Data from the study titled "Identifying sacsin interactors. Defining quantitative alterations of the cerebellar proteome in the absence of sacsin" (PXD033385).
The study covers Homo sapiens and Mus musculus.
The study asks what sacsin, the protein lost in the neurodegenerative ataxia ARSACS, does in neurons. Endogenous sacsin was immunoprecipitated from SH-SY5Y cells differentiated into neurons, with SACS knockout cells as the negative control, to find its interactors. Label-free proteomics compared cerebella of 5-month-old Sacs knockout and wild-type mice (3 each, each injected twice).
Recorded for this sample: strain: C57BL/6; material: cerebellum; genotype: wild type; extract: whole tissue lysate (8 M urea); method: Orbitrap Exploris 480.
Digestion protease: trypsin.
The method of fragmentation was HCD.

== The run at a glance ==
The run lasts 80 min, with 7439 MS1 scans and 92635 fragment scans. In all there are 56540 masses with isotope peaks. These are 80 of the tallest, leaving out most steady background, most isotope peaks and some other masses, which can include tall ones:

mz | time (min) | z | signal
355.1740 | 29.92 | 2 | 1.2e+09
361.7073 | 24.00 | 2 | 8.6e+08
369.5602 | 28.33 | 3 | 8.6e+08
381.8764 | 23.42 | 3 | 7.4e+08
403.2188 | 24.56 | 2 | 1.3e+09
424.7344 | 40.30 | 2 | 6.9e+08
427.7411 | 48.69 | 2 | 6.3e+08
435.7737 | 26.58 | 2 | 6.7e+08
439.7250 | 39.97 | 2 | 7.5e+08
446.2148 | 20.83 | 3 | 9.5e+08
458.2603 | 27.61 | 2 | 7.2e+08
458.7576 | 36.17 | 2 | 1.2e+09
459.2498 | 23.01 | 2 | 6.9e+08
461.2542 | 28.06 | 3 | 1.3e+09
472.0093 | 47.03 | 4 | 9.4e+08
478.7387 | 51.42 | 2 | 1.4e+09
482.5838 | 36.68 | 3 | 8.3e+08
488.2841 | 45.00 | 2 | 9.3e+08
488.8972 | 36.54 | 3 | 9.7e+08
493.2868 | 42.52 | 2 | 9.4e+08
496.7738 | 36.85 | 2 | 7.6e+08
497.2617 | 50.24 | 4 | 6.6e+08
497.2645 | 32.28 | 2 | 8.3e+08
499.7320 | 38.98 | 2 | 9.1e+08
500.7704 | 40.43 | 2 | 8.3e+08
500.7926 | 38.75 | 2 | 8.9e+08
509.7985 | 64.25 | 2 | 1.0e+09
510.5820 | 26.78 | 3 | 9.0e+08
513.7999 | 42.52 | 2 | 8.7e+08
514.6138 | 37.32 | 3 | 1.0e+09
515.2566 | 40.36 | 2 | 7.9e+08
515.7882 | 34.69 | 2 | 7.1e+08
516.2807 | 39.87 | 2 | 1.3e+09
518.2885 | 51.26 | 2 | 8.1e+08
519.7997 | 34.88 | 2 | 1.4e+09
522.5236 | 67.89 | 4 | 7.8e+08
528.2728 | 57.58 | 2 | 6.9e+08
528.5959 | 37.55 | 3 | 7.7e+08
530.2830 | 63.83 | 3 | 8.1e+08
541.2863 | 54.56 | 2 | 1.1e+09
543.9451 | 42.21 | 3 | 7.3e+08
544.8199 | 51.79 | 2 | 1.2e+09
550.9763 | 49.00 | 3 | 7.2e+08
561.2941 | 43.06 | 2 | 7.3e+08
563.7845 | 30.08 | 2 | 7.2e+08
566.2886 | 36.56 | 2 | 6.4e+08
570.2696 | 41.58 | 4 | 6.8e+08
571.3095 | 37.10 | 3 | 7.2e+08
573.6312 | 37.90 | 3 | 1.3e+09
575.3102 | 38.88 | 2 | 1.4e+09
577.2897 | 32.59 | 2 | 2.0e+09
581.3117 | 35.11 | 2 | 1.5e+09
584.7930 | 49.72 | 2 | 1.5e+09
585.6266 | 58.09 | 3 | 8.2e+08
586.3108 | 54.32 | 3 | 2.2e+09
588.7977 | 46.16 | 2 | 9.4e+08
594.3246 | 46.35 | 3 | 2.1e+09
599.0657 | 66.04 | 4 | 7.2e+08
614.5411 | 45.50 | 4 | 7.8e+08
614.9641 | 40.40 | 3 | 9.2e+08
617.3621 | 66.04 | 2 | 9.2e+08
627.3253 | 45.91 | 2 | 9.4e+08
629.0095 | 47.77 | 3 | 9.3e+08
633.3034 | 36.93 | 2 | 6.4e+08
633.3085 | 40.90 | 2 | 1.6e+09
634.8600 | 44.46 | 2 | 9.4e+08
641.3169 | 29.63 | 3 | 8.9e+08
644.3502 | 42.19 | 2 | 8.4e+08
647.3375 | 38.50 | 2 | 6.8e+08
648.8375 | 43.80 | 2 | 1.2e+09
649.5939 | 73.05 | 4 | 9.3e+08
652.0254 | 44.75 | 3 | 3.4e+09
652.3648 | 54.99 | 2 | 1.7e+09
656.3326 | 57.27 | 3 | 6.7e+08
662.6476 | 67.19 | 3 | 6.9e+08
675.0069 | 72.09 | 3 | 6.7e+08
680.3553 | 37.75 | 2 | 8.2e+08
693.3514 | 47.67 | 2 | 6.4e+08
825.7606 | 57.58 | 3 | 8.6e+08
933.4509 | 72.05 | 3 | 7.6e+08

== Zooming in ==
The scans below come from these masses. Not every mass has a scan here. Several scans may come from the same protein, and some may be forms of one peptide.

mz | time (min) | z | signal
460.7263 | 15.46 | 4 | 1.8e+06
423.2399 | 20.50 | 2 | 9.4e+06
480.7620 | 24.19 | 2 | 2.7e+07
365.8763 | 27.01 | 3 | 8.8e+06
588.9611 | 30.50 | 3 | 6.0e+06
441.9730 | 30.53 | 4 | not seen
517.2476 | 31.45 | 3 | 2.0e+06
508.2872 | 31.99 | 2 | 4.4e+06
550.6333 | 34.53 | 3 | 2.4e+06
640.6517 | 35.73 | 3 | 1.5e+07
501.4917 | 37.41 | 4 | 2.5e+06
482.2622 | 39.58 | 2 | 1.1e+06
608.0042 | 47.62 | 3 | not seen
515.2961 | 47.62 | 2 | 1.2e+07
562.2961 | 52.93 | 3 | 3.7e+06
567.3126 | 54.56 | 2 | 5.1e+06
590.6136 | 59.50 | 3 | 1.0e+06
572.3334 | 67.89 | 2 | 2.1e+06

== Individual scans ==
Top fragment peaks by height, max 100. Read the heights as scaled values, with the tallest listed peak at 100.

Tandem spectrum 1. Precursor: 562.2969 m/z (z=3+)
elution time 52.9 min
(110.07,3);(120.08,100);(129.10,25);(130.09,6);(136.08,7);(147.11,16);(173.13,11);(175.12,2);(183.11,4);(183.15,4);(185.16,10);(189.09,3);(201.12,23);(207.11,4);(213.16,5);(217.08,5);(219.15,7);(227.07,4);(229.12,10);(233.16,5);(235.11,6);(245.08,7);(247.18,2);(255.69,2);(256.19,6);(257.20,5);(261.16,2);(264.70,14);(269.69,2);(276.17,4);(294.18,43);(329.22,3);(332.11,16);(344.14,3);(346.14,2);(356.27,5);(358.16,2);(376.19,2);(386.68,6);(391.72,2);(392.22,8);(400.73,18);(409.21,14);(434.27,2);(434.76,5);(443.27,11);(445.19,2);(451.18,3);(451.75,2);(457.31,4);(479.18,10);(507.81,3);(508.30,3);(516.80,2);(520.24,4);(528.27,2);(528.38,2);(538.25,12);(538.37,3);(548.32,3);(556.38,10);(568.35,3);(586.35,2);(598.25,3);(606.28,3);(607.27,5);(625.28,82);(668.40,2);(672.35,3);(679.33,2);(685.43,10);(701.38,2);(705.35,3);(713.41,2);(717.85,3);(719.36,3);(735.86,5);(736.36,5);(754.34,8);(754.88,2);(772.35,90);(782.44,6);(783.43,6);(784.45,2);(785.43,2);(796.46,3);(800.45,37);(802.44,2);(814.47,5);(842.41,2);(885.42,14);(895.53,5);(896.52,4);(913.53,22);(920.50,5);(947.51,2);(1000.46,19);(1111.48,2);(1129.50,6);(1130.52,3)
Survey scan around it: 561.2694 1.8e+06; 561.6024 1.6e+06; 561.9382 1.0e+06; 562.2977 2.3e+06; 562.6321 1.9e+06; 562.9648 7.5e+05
Ions assigned:
147.11  y(1) +K
294.18  y(2) +F
409.21  y(3) +D
538.25  y(4) +E
625.28  y(5) +S
772.35  y(6) +F
386.68  y(6)++
1000.46  y(8) +DL
1129.50  y(9) +E
257.20  b(2) +KK
129.10  b(2)++
356.27  b(3) +V
457.31  b(4) +T
556.38  b(5) +V
685.43  b(6) +E
800.45  b(7) +D
400.73  b(7)++
913.53  b(8) +L
130.09  y(1)-NH3
276.17  y(2)-H2O
520.24  y(4)-H2O
607.27  y(5)-H2O
754.34  y(6)-H2O
538.37  b(5)-H2O
269.69  b(5)-H2O++
668.40  b(6)-NH3
782.44  b(7)-H2O
391.72  b(7)-H2O++
392.22  b(7)-NH3++
528.38  a(5)
173.13  int VT-CO
183.11  int VT-H2O
189.09  int SE-CO
201.12  int VT
207.11  int FS-CO
217.08  int SE
227.07  int ED-H2O
229.12  int VE
233.16  int LF-CO
235.11  int FS
245.08  int ED
261.16  int LF
329.22  int KVT
332.11  int SED
344.14  int VED
358.16  int EDL
376.19  int DLF
445.19  int TVED
479.18  int FSED
120.08  imm. F
Proposed sequence: KKVTVEDLFSEDFK
Match probability: 0.99
From: A-type potassium channel modulatory protein DPP6 (Dpp6, Q9Z218)

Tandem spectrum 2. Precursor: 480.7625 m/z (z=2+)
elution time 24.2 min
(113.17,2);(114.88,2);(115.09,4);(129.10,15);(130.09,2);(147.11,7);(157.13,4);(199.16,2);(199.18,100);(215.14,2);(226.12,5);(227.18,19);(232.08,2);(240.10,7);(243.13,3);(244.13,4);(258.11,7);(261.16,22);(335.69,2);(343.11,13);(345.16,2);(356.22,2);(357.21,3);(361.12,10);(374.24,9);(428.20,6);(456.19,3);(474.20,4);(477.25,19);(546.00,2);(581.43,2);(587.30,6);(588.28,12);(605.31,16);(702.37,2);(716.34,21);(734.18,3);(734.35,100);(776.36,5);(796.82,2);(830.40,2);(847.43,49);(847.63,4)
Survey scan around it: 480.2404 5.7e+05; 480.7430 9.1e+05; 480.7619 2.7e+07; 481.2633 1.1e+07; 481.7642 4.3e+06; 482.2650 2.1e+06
Ions assigned:
147.11  y(1) +K
261.16  y(2) +N
374.24  y(3) +L
477.25  y(4) +C
605.31  y(5) +Q
734.35  y(6) +E
847.43  y(7) +I
227.18  b(2) +II
129.10  y(1)-H2O
130.09  y(1)-NH3
244.13  y(2)-NH3
357.21  y(3)-NH3
588.28  y(5)-NH3
716.34  y(6)-H2O
199.18  a(2)
215.14  int IE-CO
232.08  int QC
240.10  int EQ-H2O
243.13  int IE
258.11  int EQ
343.11  int EQC-H2O
345.16  int QCL
361.12  int EQC
474.20  int IEQC
Proposed sequence: IIEQCLNK
Match probability: 0.99
From: NADH dehydrogenase [ubiquinone] iron-sulfur protein 2, mitochondrial (Ndufs2, Q91WD5)

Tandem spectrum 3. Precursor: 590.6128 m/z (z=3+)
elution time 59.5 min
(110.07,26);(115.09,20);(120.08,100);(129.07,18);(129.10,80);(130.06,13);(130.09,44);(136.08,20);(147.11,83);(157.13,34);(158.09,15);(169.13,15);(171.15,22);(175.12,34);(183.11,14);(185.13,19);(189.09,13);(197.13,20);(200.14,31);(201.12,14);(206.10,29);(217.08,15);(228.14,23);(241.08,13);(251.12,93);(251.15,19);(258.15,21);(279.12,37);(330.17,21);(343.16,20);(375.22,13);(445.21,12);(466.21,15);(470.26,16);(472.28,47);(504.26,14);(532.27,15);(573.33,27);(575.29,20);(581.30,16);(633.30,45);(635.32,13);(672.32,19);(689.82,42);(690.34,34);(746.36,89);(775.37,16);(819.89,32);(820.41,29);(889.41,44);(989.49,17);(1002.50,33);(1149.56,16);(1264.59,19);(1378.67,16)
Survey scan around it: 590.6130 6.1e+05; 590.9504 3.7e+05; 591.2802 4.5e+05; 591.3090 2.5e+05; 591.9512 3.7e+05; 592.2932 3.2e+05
Ions assigned:
147.11  y(1) +K
775.37  y(6)
889.41  y(7) +N
445.21  y(7)++
1002.50  y(8) +L
1149.56  y(9) +F
575.29  y(9)++
1264.59  y(10) +D
689.82  y(11)++ +N
746.36  y(12)++ +L
819.89  y(13)++ +F
279.12  b(2) +MF
129.10  y(1)-H2O
130.09  y(1)-NH3
251.12  a(2)
200.14  int LN-CO
228.14  int LN
343.16  int LND
120.08  imm. F
Proposed sequence: MFLNDFLNDQNRDK
Match probability: 0.99
From: Hydroxymethylglutaryl-CoA synthase, cytoplasmic (Hmgcs1, Q8JZK9)

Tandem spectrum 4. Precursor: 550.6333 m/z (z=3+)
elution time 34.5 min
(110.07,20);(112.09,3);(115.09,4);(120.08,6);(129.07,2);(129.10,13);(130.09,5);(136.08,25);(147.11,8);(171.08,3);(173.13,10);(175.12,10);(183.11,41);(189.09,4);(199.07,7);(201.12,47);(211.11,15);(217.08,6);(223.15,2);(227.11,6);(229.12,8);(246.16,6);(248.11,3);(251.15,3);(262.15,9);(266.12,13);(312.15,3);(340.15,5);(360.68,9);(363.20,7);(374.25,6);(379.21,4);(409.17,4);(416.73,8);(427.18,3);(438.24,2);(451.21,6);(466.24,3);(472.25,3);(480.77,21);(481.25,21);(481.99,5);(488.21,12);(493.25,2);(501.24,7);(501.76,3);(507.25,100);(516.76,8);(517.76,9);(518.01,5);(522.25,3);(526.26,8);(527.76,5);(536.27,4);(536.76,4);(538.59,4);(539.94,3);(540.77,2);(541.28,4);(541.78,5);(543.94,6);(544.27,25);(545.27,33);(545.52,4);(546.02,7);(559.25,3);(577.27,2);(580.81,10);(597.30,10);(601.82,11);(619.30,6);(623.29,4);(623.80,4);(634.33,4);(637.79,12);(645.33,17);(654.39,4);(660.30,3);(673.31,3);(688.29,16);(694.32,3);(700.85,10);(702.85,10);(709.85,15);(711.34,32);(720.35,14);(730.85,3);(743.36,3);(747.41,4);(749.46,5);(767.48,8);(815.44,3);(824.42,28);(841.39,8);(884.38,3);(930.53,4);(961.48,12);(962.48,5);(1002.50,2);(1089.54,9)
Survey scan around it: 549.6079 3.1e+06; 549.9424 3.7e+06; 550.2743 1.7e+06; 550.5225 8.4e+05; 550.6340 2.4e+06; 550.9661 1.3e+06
Ions assigned:
147.11  y(1) +K
522.25  y(5)
623.29  y(6) +T
312.15  y(6)++
720.35  y(7) +P
360.68  y(7)++
654.39  b(6)
767.48  b(7) +L
930.53  b(8) +Y
129.10  y(1)-H2O
130.09  y(1)-NH3
438.24  b(4)-H2O
749.46  b(7)-H2O
112.09  imm. R-NH3
136.08  imm. Y
Proposed sequence: ELGRVVLYPTSNSSK
Match probability: 0.90
From: Calcium-dependent secretion activator 2 (Cadps2, Q8BYR5)
Further peaks fit a co-eluting peptide: EVESIGAHLNAYSTR (3+), giving y(1) 175.12, b(2) 229.12, y(3) 363.20, y(4) 526.26, y(5) 597.30, y(6) 711.34, y(7) 824.42, y(8) 961.48, y(10) 1089.54

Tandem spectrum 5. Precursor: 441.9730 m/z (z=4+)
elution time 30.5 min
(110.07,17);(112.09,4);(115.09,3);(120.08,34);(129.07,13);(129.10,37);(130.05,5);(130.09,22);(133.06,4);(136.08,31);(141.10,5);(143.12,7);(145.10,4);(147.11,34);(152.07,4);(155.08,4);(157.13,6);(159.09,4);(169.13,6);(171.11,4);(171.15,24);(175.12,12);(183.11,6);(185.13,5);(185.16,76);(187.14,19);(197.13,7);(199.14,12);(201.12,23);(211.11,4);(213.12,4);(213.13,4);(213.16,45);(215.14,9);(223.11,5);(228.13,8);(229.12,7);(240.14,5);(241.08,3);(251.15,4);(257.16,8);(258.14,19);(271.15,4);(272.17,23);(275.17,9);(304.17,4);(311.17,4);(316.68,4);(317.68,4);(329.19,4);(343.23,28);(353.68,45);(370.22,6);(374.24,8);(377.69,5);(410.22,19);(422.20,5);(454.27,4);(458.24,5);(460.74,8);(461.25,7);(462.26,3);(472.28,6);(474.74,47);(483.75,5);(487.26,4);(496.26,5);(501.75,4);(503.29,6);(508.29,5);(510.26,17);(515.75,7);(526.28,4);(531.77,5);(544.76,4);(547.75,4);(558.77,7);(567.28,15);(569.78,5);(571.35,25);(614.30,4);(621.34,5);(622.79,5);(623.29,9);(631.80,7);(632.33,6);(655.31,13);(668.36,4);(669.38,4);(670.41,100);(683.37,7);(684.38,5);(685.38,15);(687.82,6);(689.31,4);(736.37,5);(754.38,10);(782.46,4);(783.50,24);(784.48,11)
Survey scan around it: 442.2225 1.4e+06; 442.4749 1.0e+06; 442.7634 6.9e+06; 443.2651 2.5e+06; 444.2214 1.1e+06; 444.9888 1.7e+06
Ions assigned:
147.11  y(1) +K
275.17  y(2) +Q
374.24  y(3) +V
503.29  y(4) +E
632.33  y(5) +E
353.68  b(5)++
410.22  b(6)++ +L
474.74  b(7)++ +E
510.26  b(8)++ +A
567.28  b(9)++ +N
631.80  b(10)++ +E
129.10  y(1)-H2O
130.09  y(1)-NH3
257.16  y(2)-H2O
258.14  y(2)-NH3
689.31  b(5)-NH3
558.77  b(9)-NH3++
622.79  b(10)-H2O++
623.29  b(10)-NH3++
687.82  b(11)-NH3++
112.09  imm. R-NH3
120.08  imm. F
Proposed sequence: RRMFDLEANEEVQK
Match probability: 0.99
From: A-type potassium channel modulatory protein DPP6 (Dpp6, Q9Z218)

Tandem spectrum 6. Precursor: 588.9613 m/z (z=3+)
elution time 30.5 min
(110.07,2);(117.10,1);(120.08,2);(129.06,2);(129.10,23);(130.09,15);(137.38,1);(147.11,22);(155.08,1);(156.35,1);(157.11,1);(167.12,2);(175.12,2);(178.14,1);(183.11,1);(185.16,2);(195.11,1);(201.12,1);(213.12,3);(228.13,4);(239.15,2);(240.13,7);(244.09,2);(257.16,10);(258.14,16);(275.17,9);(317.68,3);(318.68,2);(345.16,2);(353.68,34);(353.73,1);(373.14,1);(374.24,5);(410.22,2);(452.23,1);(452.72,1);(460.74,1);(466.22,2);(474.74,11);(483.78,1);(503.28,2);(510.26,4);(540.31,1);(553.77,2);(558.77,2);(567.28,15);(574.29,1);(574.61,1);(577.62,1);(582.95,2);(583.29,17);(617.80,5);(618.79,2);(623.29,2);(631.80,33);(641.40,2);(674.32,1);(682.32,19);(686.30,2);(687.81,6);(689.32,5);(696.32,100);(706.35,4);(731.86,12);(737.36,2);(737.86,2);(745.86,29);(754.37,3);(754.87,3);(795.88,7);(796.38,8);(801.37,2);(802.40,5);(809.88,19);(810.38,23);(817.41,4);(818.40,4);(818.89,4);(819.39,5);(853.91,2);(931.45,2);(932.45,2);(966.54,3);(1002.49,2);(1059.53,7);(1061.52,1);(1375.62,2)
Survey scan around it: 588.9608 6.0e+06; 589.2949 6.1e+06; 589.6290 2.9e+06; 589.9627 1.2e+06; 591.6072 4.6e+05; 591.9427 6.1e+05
Same neutral mass as scan 5, at another charge and at about the same time. Shared peaks include scan 5's b(7)++, b(8)++, b(9)++, b(10)++, y(1), y(2), y(3) and y(4).
Ions assigned:
147.11  y(1) +K
275.17  y(2) +Q
374.24  y(3) +V
503.28  y(4) +E
817.41  y(7) +ANE
1059.53  y(9) +LE
157.11  b(2)++ +RR
706.35  b(5) +MFD
353.68  b(5)++
410.22  b(6)++ +L
474.74  b(7)++ +E
510.26  b(8)++ +A
567.28  b(9)++ +N
631.80  b(10)++ +E
696.32  b(11)++ +E
745.86  b(12)++ +V
809.88  b(13)++ +Q
129.10  y(1)-H2O
130.09  y(1)-NH3
257.16  y(2)-H2O
258.14  y(2)-NH3
795.88  y(13)-H2O++
574.29  b(4)-NH3
689.32  b(5)-NH3
345.16  b(5)-NH3++
802.40  b(6)-NH3
931.45  b(7)-NH3
466.22  b(7)-NH3++
558.77  b(9)-NH3++
623.29  b(10)-NH3++
687.81  b(11)-NH3++
801.37  b(13)-NH3++
582.95  p-H2O+++
583.29  p-NH3+++
228.13  int VQ
244.09  int NE
120.08  imm. F
796.38  y(13)-H2O++ isotope
810.38  b(13)++ isotope
932.45  b(7)-NH3 isotope
Proposed sequence: RRMFDLEANEEVQK
Match probability: 0.99
From: A-type potassium channel modulatory protein DPP6 (Dpp6, Q9Z218)

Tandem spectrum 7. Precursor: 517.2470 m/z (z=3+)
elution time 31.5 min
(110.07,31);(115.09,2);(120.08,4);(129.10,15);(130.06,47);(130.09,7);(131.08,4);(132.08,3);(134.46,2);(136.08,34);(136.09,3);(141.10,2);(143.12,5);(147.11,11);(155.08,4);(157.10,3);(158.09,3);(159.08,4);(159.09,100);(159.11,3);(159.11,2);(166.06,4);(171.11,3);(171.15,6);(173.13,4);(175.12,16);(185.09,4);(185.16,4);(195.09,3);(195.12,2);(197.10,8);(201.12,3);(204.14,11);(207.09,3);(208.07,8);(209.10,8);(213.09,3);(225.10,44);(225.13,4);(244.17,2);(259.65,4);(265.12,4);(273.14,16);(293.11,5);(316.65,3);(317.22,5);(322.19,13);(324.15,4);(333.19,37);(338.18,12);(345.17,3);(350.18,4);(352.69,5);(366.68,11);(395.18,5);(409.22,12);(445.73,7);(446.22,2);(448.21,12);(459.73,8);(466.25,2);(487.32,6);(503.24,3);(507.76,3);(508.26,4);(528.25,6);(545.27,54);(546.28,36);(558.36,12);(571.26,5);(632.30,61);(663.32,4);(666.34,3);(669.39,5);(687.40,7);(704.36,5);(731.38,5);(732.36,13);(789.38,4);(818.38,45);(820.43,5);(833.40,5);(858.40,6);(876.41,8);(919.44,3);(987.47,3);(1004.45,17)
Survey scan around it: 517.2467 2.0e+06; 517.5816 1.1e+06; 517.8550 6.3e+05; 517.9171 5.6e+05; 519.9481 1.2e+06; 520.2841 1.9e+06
Ions assigned:
175.12  y(1) +R
333.19  y(3) +GT
448.21  y(4) +D
545.27  y(5) +P
273.14  y(5)++
632.30  y(6) +S
316.65  y(6)++
818.38  y(7) +W
1004.45  y(8) +W
571.26  y(9)++ +H
663.32  y(11)++ +IA
225.10  b(2) +SH
338.18  b(3) +I
409.22  b(4) +A
546.28  b(5) +H
732.36  b(6) +W
366.68  b(6)++
459.73  b(7)++ +W
503.24  b(8)++ +S
158.09  y(1)-NH3
528.25  y(5)-NH3
207.09  b(2)-H2O
197.10  a(2)
704.36  a(6)
131.08  int GT-CO
157.10  int SP-CO
159.08  int GT
185.09  int SP
209.10  int AH
213.09  int PD
322.19  int HIA
324.15  int HW
395.18  int AHW
508.26  int IAHW
110.07  imm. H
159.09  imm. W
Proposed sequence: SHIAHWWSPDGTR
Match probability: 0.99
From: A-type potassium channel modulatory protein DPP6 (Dpp6, Q9Z218)

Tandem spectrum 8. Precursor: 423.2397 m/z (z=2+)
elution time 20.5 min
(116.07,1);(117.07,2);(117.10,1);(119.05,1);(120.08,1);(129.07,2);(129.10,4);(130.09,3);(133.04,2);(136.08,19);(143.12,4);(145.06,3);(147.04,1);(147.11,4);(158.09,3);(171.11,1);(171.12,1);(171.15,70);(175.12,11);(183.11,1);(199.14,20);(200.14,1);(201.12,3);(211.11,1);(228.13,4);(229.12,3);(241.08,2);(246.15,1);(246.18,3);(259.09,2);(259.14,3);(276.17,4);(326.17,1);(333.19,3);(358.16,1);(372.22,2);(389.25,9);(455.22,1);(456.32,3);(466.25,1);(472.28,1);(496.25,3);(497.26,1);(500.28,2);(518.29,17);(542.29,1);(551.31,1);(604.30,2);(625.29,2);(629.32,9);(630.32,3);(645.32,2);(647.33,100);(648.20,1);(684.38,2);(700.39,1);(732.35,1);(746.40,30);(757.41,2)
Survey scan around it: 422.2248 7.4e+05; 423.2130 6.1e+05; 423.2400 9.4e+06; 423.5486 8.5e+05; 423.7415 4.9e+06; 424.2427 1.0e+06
Ions assigned:
175.12  y(1) +R
276.17  y(2) +T
389.25  y(3) +L
518.29  y(4) +E
647.33  y(5) +E
746.40  y(6) +V
199.14  b(2) +VV
158.09  y(1)-NH3
259.14  y(2)-NH3
372.22  y(3)-NH3
500.28  y(4)-H2O
629.32  y(5)-H2O
171.15  a(2)
201.12  int VE-CO
211.11  int VE-H2O
229.12  int VE
241.08  int EE-H2O
259.09  int EE
358.16  int VEE
200.14  b(2) isotope
Proposed sequence: VVEELTR
Match probability: 0.99
From: DNA damage-binding protein 1 (Ddb1, Q3U1J4) (or a close relative)

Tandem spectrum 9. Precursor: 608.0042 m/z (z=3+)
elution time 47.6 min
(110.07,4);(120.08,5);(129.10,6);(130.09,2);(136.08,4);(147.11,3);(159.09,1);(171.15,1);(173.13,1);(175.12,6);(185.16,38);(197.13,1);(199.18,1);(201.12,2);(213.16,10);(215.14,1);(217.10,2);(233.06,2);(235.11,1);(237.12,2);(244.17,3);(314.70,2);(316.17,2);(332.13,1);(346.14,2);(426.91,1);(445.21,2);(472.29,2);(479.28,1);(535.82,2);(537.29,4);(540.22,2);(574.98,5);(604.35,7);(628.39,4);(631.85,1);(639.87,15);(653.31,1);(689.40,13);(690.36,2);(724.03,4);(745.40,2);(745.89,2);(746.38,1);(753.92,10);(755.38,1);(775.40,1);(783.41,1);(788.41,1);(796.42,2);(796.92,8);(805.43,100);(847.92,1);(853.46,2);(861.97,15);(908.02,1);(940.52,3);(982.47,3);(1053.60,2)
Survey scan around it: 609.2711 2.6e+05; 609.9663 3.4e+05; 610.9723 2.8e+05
Ions assigned:
175.12  y(1) +R
472.29  y(4) +SPL
628.39  y(5) +R
314.70  y(5)++
479.28  y(8)++ +TLD
535.82  y(9)++ +I
604.35  y(10)++ +H
639.87  y(11)++ +A
689.40  y(12)++ +V
753.92  y(13)++ +E
805.43  y(14)++ +C
537.29  y(14)+++
861.97  y(15)++ +I
574.98  y(15)+++
213.16  b(2) +VI
316.17  b(3) +C
445.21  b(4) +E
940.52  y(8)-NH3
1053.60  y(9)-NH3
796.42  y(14)-H2O++
796.92  y(14)-NH3++
853.46  y(15)-NH3++
185.16  a(2)
197.13  int IT-H2O
215.14  int IT
217.10  int IC
233.06  int CE
332.13  int CEV
346.14  int ICE
110.07  imm. H
Proposed sequence: VICEVAHITLDRSPLR
Match probability: 0.99
From: Tyrosine-protein phosphatase non-receptor type substrate 1 (Sirpa, P97797)

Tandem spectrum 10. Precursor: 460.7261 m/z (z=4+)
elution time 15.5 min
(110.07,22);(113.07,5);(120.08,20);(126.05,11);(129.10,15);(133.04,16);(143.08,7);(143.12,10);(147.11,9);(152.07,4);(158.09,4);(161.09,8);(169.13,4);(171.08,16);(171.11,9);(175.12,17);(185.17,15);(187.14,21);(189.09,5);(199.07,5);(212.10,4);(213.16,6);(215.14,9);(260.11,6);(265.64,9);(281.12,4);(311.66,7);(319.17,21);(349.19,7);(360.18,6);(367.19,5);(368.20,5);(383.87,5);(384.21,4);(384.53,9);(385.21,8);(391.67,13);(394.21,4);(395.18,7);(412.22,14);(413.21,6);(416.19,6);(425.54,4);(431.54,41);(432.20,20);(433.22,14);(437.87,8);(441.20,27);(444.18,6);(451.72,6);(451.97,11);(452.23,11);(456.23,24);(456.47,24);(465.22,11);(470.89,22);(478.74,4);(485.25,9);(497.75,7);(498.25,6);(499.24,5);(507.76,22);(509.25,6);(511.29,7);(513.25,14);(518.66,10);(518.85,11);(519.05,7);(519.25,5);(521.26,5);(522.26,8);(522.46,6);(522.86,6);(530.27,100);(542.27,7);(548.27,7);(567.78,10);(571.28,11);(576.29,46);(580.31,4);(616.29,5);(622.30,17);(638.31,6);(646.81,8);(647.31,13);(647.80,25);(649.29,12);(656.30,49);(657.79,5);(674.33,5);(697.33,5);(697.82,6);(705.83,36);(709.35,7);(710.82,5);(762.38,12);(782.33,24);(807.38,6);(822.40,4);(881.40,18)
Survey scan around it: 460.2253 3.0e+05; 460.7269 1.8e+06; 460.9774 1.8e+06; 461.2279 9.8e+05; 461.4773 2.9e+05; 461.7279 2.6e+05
Ions assigned:
175.12  y(1) +R
319.17  y(3) +GS
433.22  y(4) +N
530.27  y(5) +P
265.64  y(5)++
507.76  y(9)++
576.29  y(10)++ +H
384.53  y(10)+++
656.30  y(11)++ +C[Carbamidomethyl]
437.87  y(11)+++
705.83  y(12)++ +V
470.89  y(12)+++
762.38  y(13)++ +I
542.27  y(14)+++ +T
571.28  y(15)+++ +S
158.09  y(1)-NH3
416.19  y(4)-NH3
513.25  y(5)-NH3
499.24  y(9)-NH3++
567.78  y(10)-NH3++
647.80  y(11)-NH3++
697.33  y(12)-NH3++
199.07  b(2)-NH3
412.22  b(4)-H2O
413.21  b(4)-NH3
511.29  b(5)-H2O
646.81  b(11)-H2O++
647.31  b(11)-NH3++
456.23  p-H2O++++
456.47  p-NH3++++
161.09  int ST-CO
171.08  int ST-H2O
185.17  int IV-CO
187.14  int TI-CO
189.09  int ST
212.10  int PN
213.16  int IV
215.14  int TI
260.11  int VC[Carbamidomethyl]
485.25  int NRVD
110.07  imm. H
133.04  imm. C(cam)
Proposed sequence: QSTIVC[Carbamidomethyl]HNRVDPNGSR
Match probability: 0.99
From: DNA damage-binding protein 1 (Ddb1, Q3U1J4)

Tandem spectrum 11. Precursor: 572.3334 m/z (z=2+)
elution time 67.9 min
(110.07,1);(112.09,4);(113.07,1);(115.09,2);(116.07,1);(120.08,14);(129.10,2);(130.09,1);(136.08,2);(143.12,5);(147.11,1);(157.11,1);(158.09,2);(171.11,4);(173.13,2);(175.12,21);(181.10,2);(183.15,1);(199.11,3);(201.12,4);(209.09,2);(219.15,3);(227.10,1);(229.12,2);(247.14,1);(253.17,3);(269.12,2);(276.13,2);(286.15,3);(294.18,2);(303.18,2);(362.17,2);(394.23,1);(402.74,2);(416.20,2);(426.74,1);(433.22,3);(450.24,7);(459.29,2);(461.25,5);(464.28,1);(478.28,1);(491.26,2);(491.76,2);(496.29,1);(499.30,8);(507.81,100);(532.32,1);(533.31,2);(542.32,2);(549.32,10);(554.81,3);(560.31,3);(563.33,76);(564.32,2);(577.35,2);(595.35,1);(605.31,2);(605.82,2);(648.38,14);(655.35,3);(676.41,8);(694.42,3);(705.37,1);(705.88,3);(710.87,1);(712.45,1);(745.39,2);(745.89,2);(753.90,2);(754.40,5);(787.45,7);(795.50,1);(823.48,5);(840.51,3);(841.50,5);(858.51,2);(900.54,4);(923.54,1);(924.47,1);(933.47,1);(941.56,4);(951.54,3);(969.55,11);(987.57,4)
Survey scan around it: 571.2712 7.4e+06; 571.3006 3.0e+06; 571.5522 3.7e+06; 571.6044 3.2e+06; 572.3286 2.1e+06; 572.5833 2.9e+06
Ions assigned:
175.12  y(1) +R
303.18  y(2) +Q
450.24  y(3) +F
549.32  y(4) +V
648.38  y(5) +V
402.74  y(6)++ +R
459.29  y(7)++ +L
507.81  y(8)++ +P
227.10  b(2) +EP
496.29  b(4) +LR
595.35  b(5) +V
694.42  b(6) +V
841.50  b(7) +F
969.55  b(8) +Q
157.11  y(1)-H2O
158.09  y(1)-NH3
286.15  y(2)-NH3
433.22  y(3)-NH3
787.45  y(6)-NH3
394.23  y(6)-NH3++
900.54  y(7)-NH3
499.30  y(8)-NH3++
209.09  b(2)-H2O
478.28  b(4)-H2O
577.35  b(5)-H2O
676.41  b(6)-H2O
823.48  b(7)-H2O
951.54  b(8)-H2O
199.11  a(2)
941.56  a(8)
563.33  p-H2O++
219.15  int VF-CO
247.14  int VF
276.13  int FQ
712.45  int PLRVVF
112.09  imm. R-NH3
120.08  imm. F
Proposed sequence: EPLRVVFQR
Match probability: 0.99
From: Mas-related G-protein coupled receptor member F (Mrgprf, Q8VCJ6)

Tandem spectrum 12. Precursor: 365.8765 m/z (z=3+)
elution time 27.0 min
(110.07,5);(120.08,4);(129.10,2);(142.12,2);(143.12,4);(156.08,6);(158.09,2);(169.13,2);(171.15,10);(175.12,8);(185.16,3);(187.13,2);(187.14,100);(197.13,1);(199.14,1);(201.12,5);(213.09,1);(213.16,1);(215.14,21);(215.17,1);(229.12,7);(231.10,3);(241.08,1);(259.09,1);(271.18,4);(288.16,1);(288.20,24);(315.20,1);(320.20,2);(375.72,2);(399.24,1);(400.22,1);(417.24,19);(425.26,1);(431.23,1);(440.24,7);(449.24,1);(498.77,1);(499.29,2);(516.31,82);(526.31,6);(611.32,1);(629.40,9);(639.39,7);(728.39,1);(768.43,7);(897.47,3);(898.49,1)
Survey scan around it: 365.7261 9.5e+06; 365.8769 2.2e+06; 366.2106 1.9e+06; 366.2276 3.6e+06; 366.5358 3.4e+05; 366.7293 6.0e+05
Compared with scan 8, this peptide measures about 250.14 Da heavier. Shared peaks include that scan's b(2). Shifted by that mass: scan 8's y(1) to 425.26 (y(3) here), y(2) to 526.31 (y(4) here), y(3) to 639.39 (y(5) here), y(4) to 768.43 (y(6) here), y(5) to 897.47 (y(7) here).
Ions assigned:
156.08  y(1) +H
425.26  y(3) +RI
526.31  y(4) +T
639.39  y(5) +L
320.20  y(5)++
768.43  y(6) +E
897.47  y(7) +E
449.24  y(7)++
498.77  y(8)++ +V
199.14  b(2) +VV
375.72  y(6)-H2O++
440.24  y(7)-H2O++
171.15  a(2)
110.07  imm. H
Proposed sequence: VVEELTRIH
Match probability: 0.99
From: DNA damage-binding protein 1 (Ddb1, Q3U1J4)

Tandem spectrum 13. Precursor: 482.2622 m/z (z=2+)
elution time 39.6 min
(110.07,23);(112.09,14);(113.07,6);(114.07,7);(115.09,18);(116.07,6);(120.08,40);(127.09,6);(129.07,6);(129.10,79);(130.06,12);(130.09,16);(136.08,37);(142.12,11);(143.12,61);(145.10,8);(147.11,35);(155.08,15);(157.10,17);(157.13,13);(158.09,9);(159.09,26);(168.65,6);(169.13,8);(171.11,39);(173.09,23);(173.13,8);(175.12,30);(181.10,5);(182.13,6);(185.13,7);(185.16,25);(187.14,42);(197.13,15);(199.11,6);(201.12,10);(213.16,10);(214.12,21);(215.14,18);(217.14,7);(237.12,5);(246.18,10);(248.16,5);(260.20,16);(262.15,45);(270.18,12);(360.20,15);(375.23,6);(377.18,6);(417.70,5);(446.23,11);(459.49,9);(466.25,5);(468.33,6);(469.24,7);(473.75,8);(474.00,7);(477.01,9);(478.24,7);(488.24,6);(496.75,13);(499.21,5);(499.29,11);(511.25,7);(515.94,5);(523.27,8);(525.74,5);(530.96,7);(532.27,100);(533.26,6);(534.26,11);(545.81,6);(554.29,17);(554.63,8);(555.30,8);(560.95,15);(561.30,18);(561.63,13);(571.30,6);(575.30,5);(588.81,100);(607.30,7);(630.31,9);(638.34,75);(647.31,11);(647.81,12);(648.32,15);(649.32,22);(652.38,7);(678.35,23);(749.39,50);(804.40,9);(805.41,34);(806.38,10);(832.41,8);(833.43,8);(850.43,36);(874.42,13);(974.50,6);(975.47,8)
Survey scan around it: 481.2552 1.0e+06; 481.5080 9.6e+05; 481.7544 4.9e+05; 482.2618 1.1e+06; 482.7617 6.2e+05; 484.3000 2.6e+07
Ions assigned:
147.11  y(1) +K
260.20  y(2) +L
375.23  y(3) +D
478.24  y(4) +C
678.35  y(6) +SL
749.39  y(7) +A
850.43  y(8) +T
215.14  b(2) +IT
129.10  y(1)-H2O
130.09  y(1)-NH3
197.13  b(2)-H2O
571.30  b(6)-H2O
187.14  a(2)
473.75  p-NH3++
Proposed sequence: ITASLCDLK
Match probability: 0.99
From: Hydroxymethylglutaryl-CoA synthase, cytoplasmic (Hmgcs1, Q8JZK9)

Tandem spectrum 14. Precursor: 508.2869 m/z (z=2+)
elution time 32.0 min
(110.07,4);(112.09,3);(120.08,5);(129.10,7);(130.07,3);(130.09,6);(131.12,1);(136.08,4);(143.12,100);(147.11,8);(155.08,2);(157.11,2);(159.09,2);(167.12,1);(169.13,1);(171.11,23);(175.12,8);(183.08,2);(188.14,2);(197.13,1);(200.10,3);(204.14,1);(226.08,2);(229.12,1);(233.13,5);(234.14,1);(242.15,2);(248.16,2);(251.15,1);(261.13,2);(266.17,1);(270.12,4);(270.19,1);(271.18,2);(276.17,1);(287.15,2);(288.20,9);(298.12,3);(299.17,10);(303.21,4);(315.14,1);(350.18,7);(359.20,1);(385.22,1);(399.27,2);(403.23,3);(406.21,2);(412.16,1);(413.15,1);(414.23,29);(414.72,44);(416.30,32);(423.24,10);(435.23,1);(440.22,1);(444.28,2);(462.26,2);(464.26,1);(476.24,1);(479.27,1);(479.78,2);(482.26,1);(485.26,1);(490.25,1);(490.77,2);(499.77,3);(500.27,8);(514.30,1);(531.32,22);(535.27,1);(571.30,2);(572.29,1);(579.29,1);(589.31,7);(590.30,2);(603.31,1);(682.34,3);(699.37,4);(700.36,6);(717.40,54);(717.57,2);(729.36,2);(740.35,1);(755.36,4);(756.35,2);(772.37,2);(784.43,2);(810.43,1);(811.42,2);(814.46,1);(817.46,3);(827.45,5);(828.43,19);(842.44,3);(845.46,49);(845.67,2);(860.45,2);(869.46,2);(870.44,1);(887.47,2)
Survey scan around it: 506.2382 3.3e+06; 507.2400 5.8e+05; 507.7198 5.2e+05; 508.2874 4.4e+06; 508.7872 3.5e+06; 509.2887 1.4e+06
Ions assigned:
147.11  y(1) +K
303.21  y(2) +R
416.30  y(3) +L
531.32  y(4) +D
266.17  y(4)++
717.40  y(5) +W
359.20  y(5)++
845.46  y(6) +Q
423.24  y(6)++
479.78  y(7)++ +I
171.11  b(2) +GI
299.17  b(3) +Q
485.26  b(4) +W
869.46  b(7) +DLR
435.23  b(7)++
129.10  y(1)-H2O
130.09  y(1)-NH3
399.27  y(3)-NH3
514.30  y(4)-NH3
827.45  y(6)-H2O
828.43  y(6)-NH3
414.23  y(6)-H2O++
414.72  y(6)-NH3++
143.12  a(2)
271.18  a(3)
499.77  p-NH3++
229.12  int DL
242.15  int IQ
270.19  int LR
385.22  int DLR
571.30  int WDLR
112.09  imm. R-NH3
159.09  imm. W
Proposed sequence: GIQWDLRK
Match probability: 0.99
From: NADH dehydrogenase [ubiquinone] iron-sulfur protein 2, mitochondrial (Ndufs2, Q91WD5)

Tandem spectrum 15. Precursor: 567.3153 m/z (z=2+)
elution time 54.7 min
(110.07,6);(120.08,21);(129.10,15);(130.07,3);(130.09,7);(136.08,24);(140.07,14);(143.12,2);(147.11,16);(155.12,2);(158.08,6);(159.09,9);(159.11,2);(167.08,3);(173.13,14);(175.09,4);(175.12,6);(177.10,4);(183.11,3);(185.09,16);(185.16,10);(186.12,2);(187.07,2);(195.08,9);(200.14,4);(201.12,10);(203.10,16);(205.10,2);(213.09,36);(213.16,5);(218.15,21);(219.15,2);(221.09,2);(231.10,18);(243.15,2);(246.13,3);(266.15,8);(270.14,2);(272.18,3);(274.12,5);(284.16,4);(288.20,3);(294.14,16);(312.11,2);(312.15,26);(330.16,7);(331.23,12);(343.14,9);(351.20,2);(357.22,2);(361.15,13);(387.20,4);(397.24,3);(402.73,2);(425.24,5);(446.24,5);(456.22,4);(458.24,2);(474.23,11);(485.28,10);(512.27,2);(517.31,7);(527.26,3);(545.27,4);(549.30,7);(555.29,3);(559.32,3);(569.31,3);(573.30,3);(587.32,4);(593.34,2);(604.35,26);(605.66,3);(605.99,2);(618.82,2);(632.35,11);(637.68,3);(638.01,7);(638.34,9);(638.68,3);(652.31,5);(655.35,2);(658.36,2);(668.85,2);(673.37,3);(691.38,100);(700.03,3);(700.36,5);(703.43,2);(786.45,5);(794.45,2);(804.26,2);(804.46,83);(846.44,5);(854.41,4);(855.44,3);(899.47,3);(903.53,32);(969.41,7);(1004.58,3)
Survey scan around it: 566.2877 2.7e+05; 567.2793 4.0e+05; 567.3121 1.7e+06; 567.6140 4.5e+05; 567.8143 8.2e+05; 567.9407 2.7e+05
Ions assigned:
147.11  y(1) +K
218.15  y(2) +A
331.23  y(3) +I
517.31  y(4) +W
604.35  y(5) +S
691.38  y(6) +S
804.46  y(7) +L
402.73  y(7)++
903.53  y(8) +V
1004.58  y(9) +T
231.10  b(2) +ET
330.16  b(3) +V
129.10  y(1)-H2O
130.09  y(1)-NH3
200.14  y(2)-H2O
201.12  y(2)-NH3
587.32  y(5)-NH3
673.37  y(6)-H2O
786.45  y(7)-H2O
213.09  b(2)-H2O
312.15  b(3)-H2O
425.24  b(4)-H2O
512.27  b(5)-H2O
203.10  a(2)
185.16  int VL-CO
213.16  int VL
274.12  int SW
343.14  int SSW-H2O
361.15  int SSW
387.20  int SWI
458.24  int SWIA
474.23  int LSSW
159.09  imm. W
Proposed sequence: ETVLSSWIAK
Match probability: 0.99
From: Calcium-dependent secretion activator 2 (Cadps2, Q8BYR5)

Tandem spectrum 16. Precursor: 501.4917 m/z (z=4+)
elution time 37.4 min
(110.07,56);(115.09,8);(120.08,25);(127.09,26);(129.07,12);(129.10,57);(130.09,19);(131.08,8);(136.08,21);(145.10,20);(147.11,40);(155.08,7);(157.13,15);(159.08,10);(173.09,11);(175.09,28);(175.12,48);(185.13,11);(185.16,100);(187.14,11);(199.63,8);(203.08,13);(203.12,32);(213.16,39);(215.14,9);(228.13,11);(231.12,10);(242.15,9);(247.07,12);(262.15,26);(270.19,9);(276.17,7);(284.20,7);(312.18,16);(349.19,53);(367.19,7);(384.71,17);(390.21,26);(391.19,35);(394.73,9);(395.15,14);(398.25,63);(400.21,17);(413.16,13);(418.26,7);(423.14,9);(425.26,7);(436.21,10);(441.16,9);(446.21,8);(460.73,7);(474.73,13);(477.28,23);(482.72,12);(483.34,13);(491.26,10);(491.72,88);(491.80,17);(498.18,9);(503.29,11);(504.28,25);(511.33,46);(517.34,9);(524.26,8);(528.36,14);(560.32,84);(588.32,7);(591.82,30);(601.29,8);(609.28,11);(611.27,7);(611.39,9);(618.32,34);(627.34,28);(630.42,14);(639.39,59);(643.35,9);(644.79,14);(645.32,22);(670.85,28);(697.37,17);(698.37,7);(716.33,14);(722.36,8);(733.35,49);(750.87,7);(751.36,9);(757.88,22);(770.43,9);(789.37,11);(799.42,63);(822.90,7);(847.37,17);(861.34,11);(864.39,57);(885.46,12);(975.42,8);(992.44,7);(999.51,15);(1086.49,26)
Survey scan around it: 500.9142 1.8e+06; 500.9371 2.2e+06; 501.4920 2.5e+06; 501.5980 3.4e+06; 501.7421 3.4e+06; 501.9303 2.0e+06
Ions assigned:
147.11  y(1) +K
477.28  y(7)++
591.82  y(9)++ +ND
627.34  y(10)++ +A
670.85  y(11)++ +S
722.36  y(12)++ +C
750.87  y(13)++ +G
822.90  y(15)++ +SG
231.12  b(2) +MV
446.21  b(4) +QS
129.10  y(1)-H2O
130.09  y(1)-NH3
618.32  y(10)-H2O++
203.12  a(2)
120.08  imm. F
Proposed sequence: MVQSGGCSANDFREVFKK
Match probability: 0.90
From: Calcium-dependent secretion activator 2 (Cadps2, Q8BYR5)

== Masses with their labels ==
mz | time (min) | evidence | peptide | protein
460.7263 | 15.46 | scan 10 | QSTIVC[Carbamidomethyl]HNRVDPNGSR | Ddb1
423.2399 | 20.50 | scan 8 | VVEELTR | Ddb1 (or a close relative)
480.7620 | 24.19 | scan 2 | IIEQCLNK | Ndufs2
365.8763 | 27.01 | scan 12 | VVEELTRIH | Ddb1
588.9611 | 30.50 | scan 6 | RRMFDLEANEEVQK | Dpp6
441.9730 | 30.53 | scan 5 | RRMFDLEANEEVQK | Dpp6
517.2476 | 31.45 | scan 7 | SHIAHWWSPDGTR | Dpp6
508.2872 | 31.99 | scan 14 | GIQWDLRK | Ndufs2
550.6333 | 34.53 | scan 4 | ELGRVVLYPTSNSSK | Cadps2
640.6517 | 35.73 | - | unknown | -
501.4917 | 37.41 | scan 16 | MVQSGGCSANDFREVFKK | Cadps2
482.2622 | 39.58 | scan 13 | ITASLCDLK | Hmgcs1
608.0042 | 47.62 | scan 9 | VICEVAHITLDRSPLR | Sirpa
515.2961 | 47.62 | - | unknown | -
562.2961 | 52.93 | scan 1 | KKVTVEDLFSEDFK | Dpp6
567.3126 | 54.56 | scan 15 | ETVLSSWIAK | Cadps2
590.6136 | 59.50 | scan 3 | MFLNDFLNDQNRDK | Hmgcs1
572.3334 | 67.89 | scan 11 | EPLRVVFQR | Mrgprf

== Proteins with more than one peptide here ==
- Scans 1, 5, 6 and 7: 3 peptides of A-type potassium channel modulatory protein DPP6 (Dpp6, Q9Z218). These scans cover residues 68-81, 239-251 and 510-523 of its 804 residues.
- Scans 2 and 14: 2 peptides of NADH dehydrogenase [ubiquinone] iron-sulfur protein 2, mitochondrial (Ndufs2, Q91WD5). These scans cover residues 297-304 and 343-350 of its 463 residues.
- Scans 3 and 13: 2 peptides of Hydroxymethylglutaryl-CoA synthase, cytoplasmic (Hmgcs1, Q8JZK9). These scans cover residues 278-291 and 401-409 of its 520 residues.
- Scans 4, 15 and 16: 3 peptides of Calcium-dependent secretion activator 2 (Cadps2, Q8BYR5). These scans cover residues 165-182, 200-209 and 446-460 of its 1297 residues.
- Scans 8, 10 and 12: 3 peptides of DNA damage-binding protein 1 (Ddb1, Q3U1J4). These scans cover residues 255-270 and 1132-1140 of its 1140 residues. 1 of the peptides could also come from a close relative.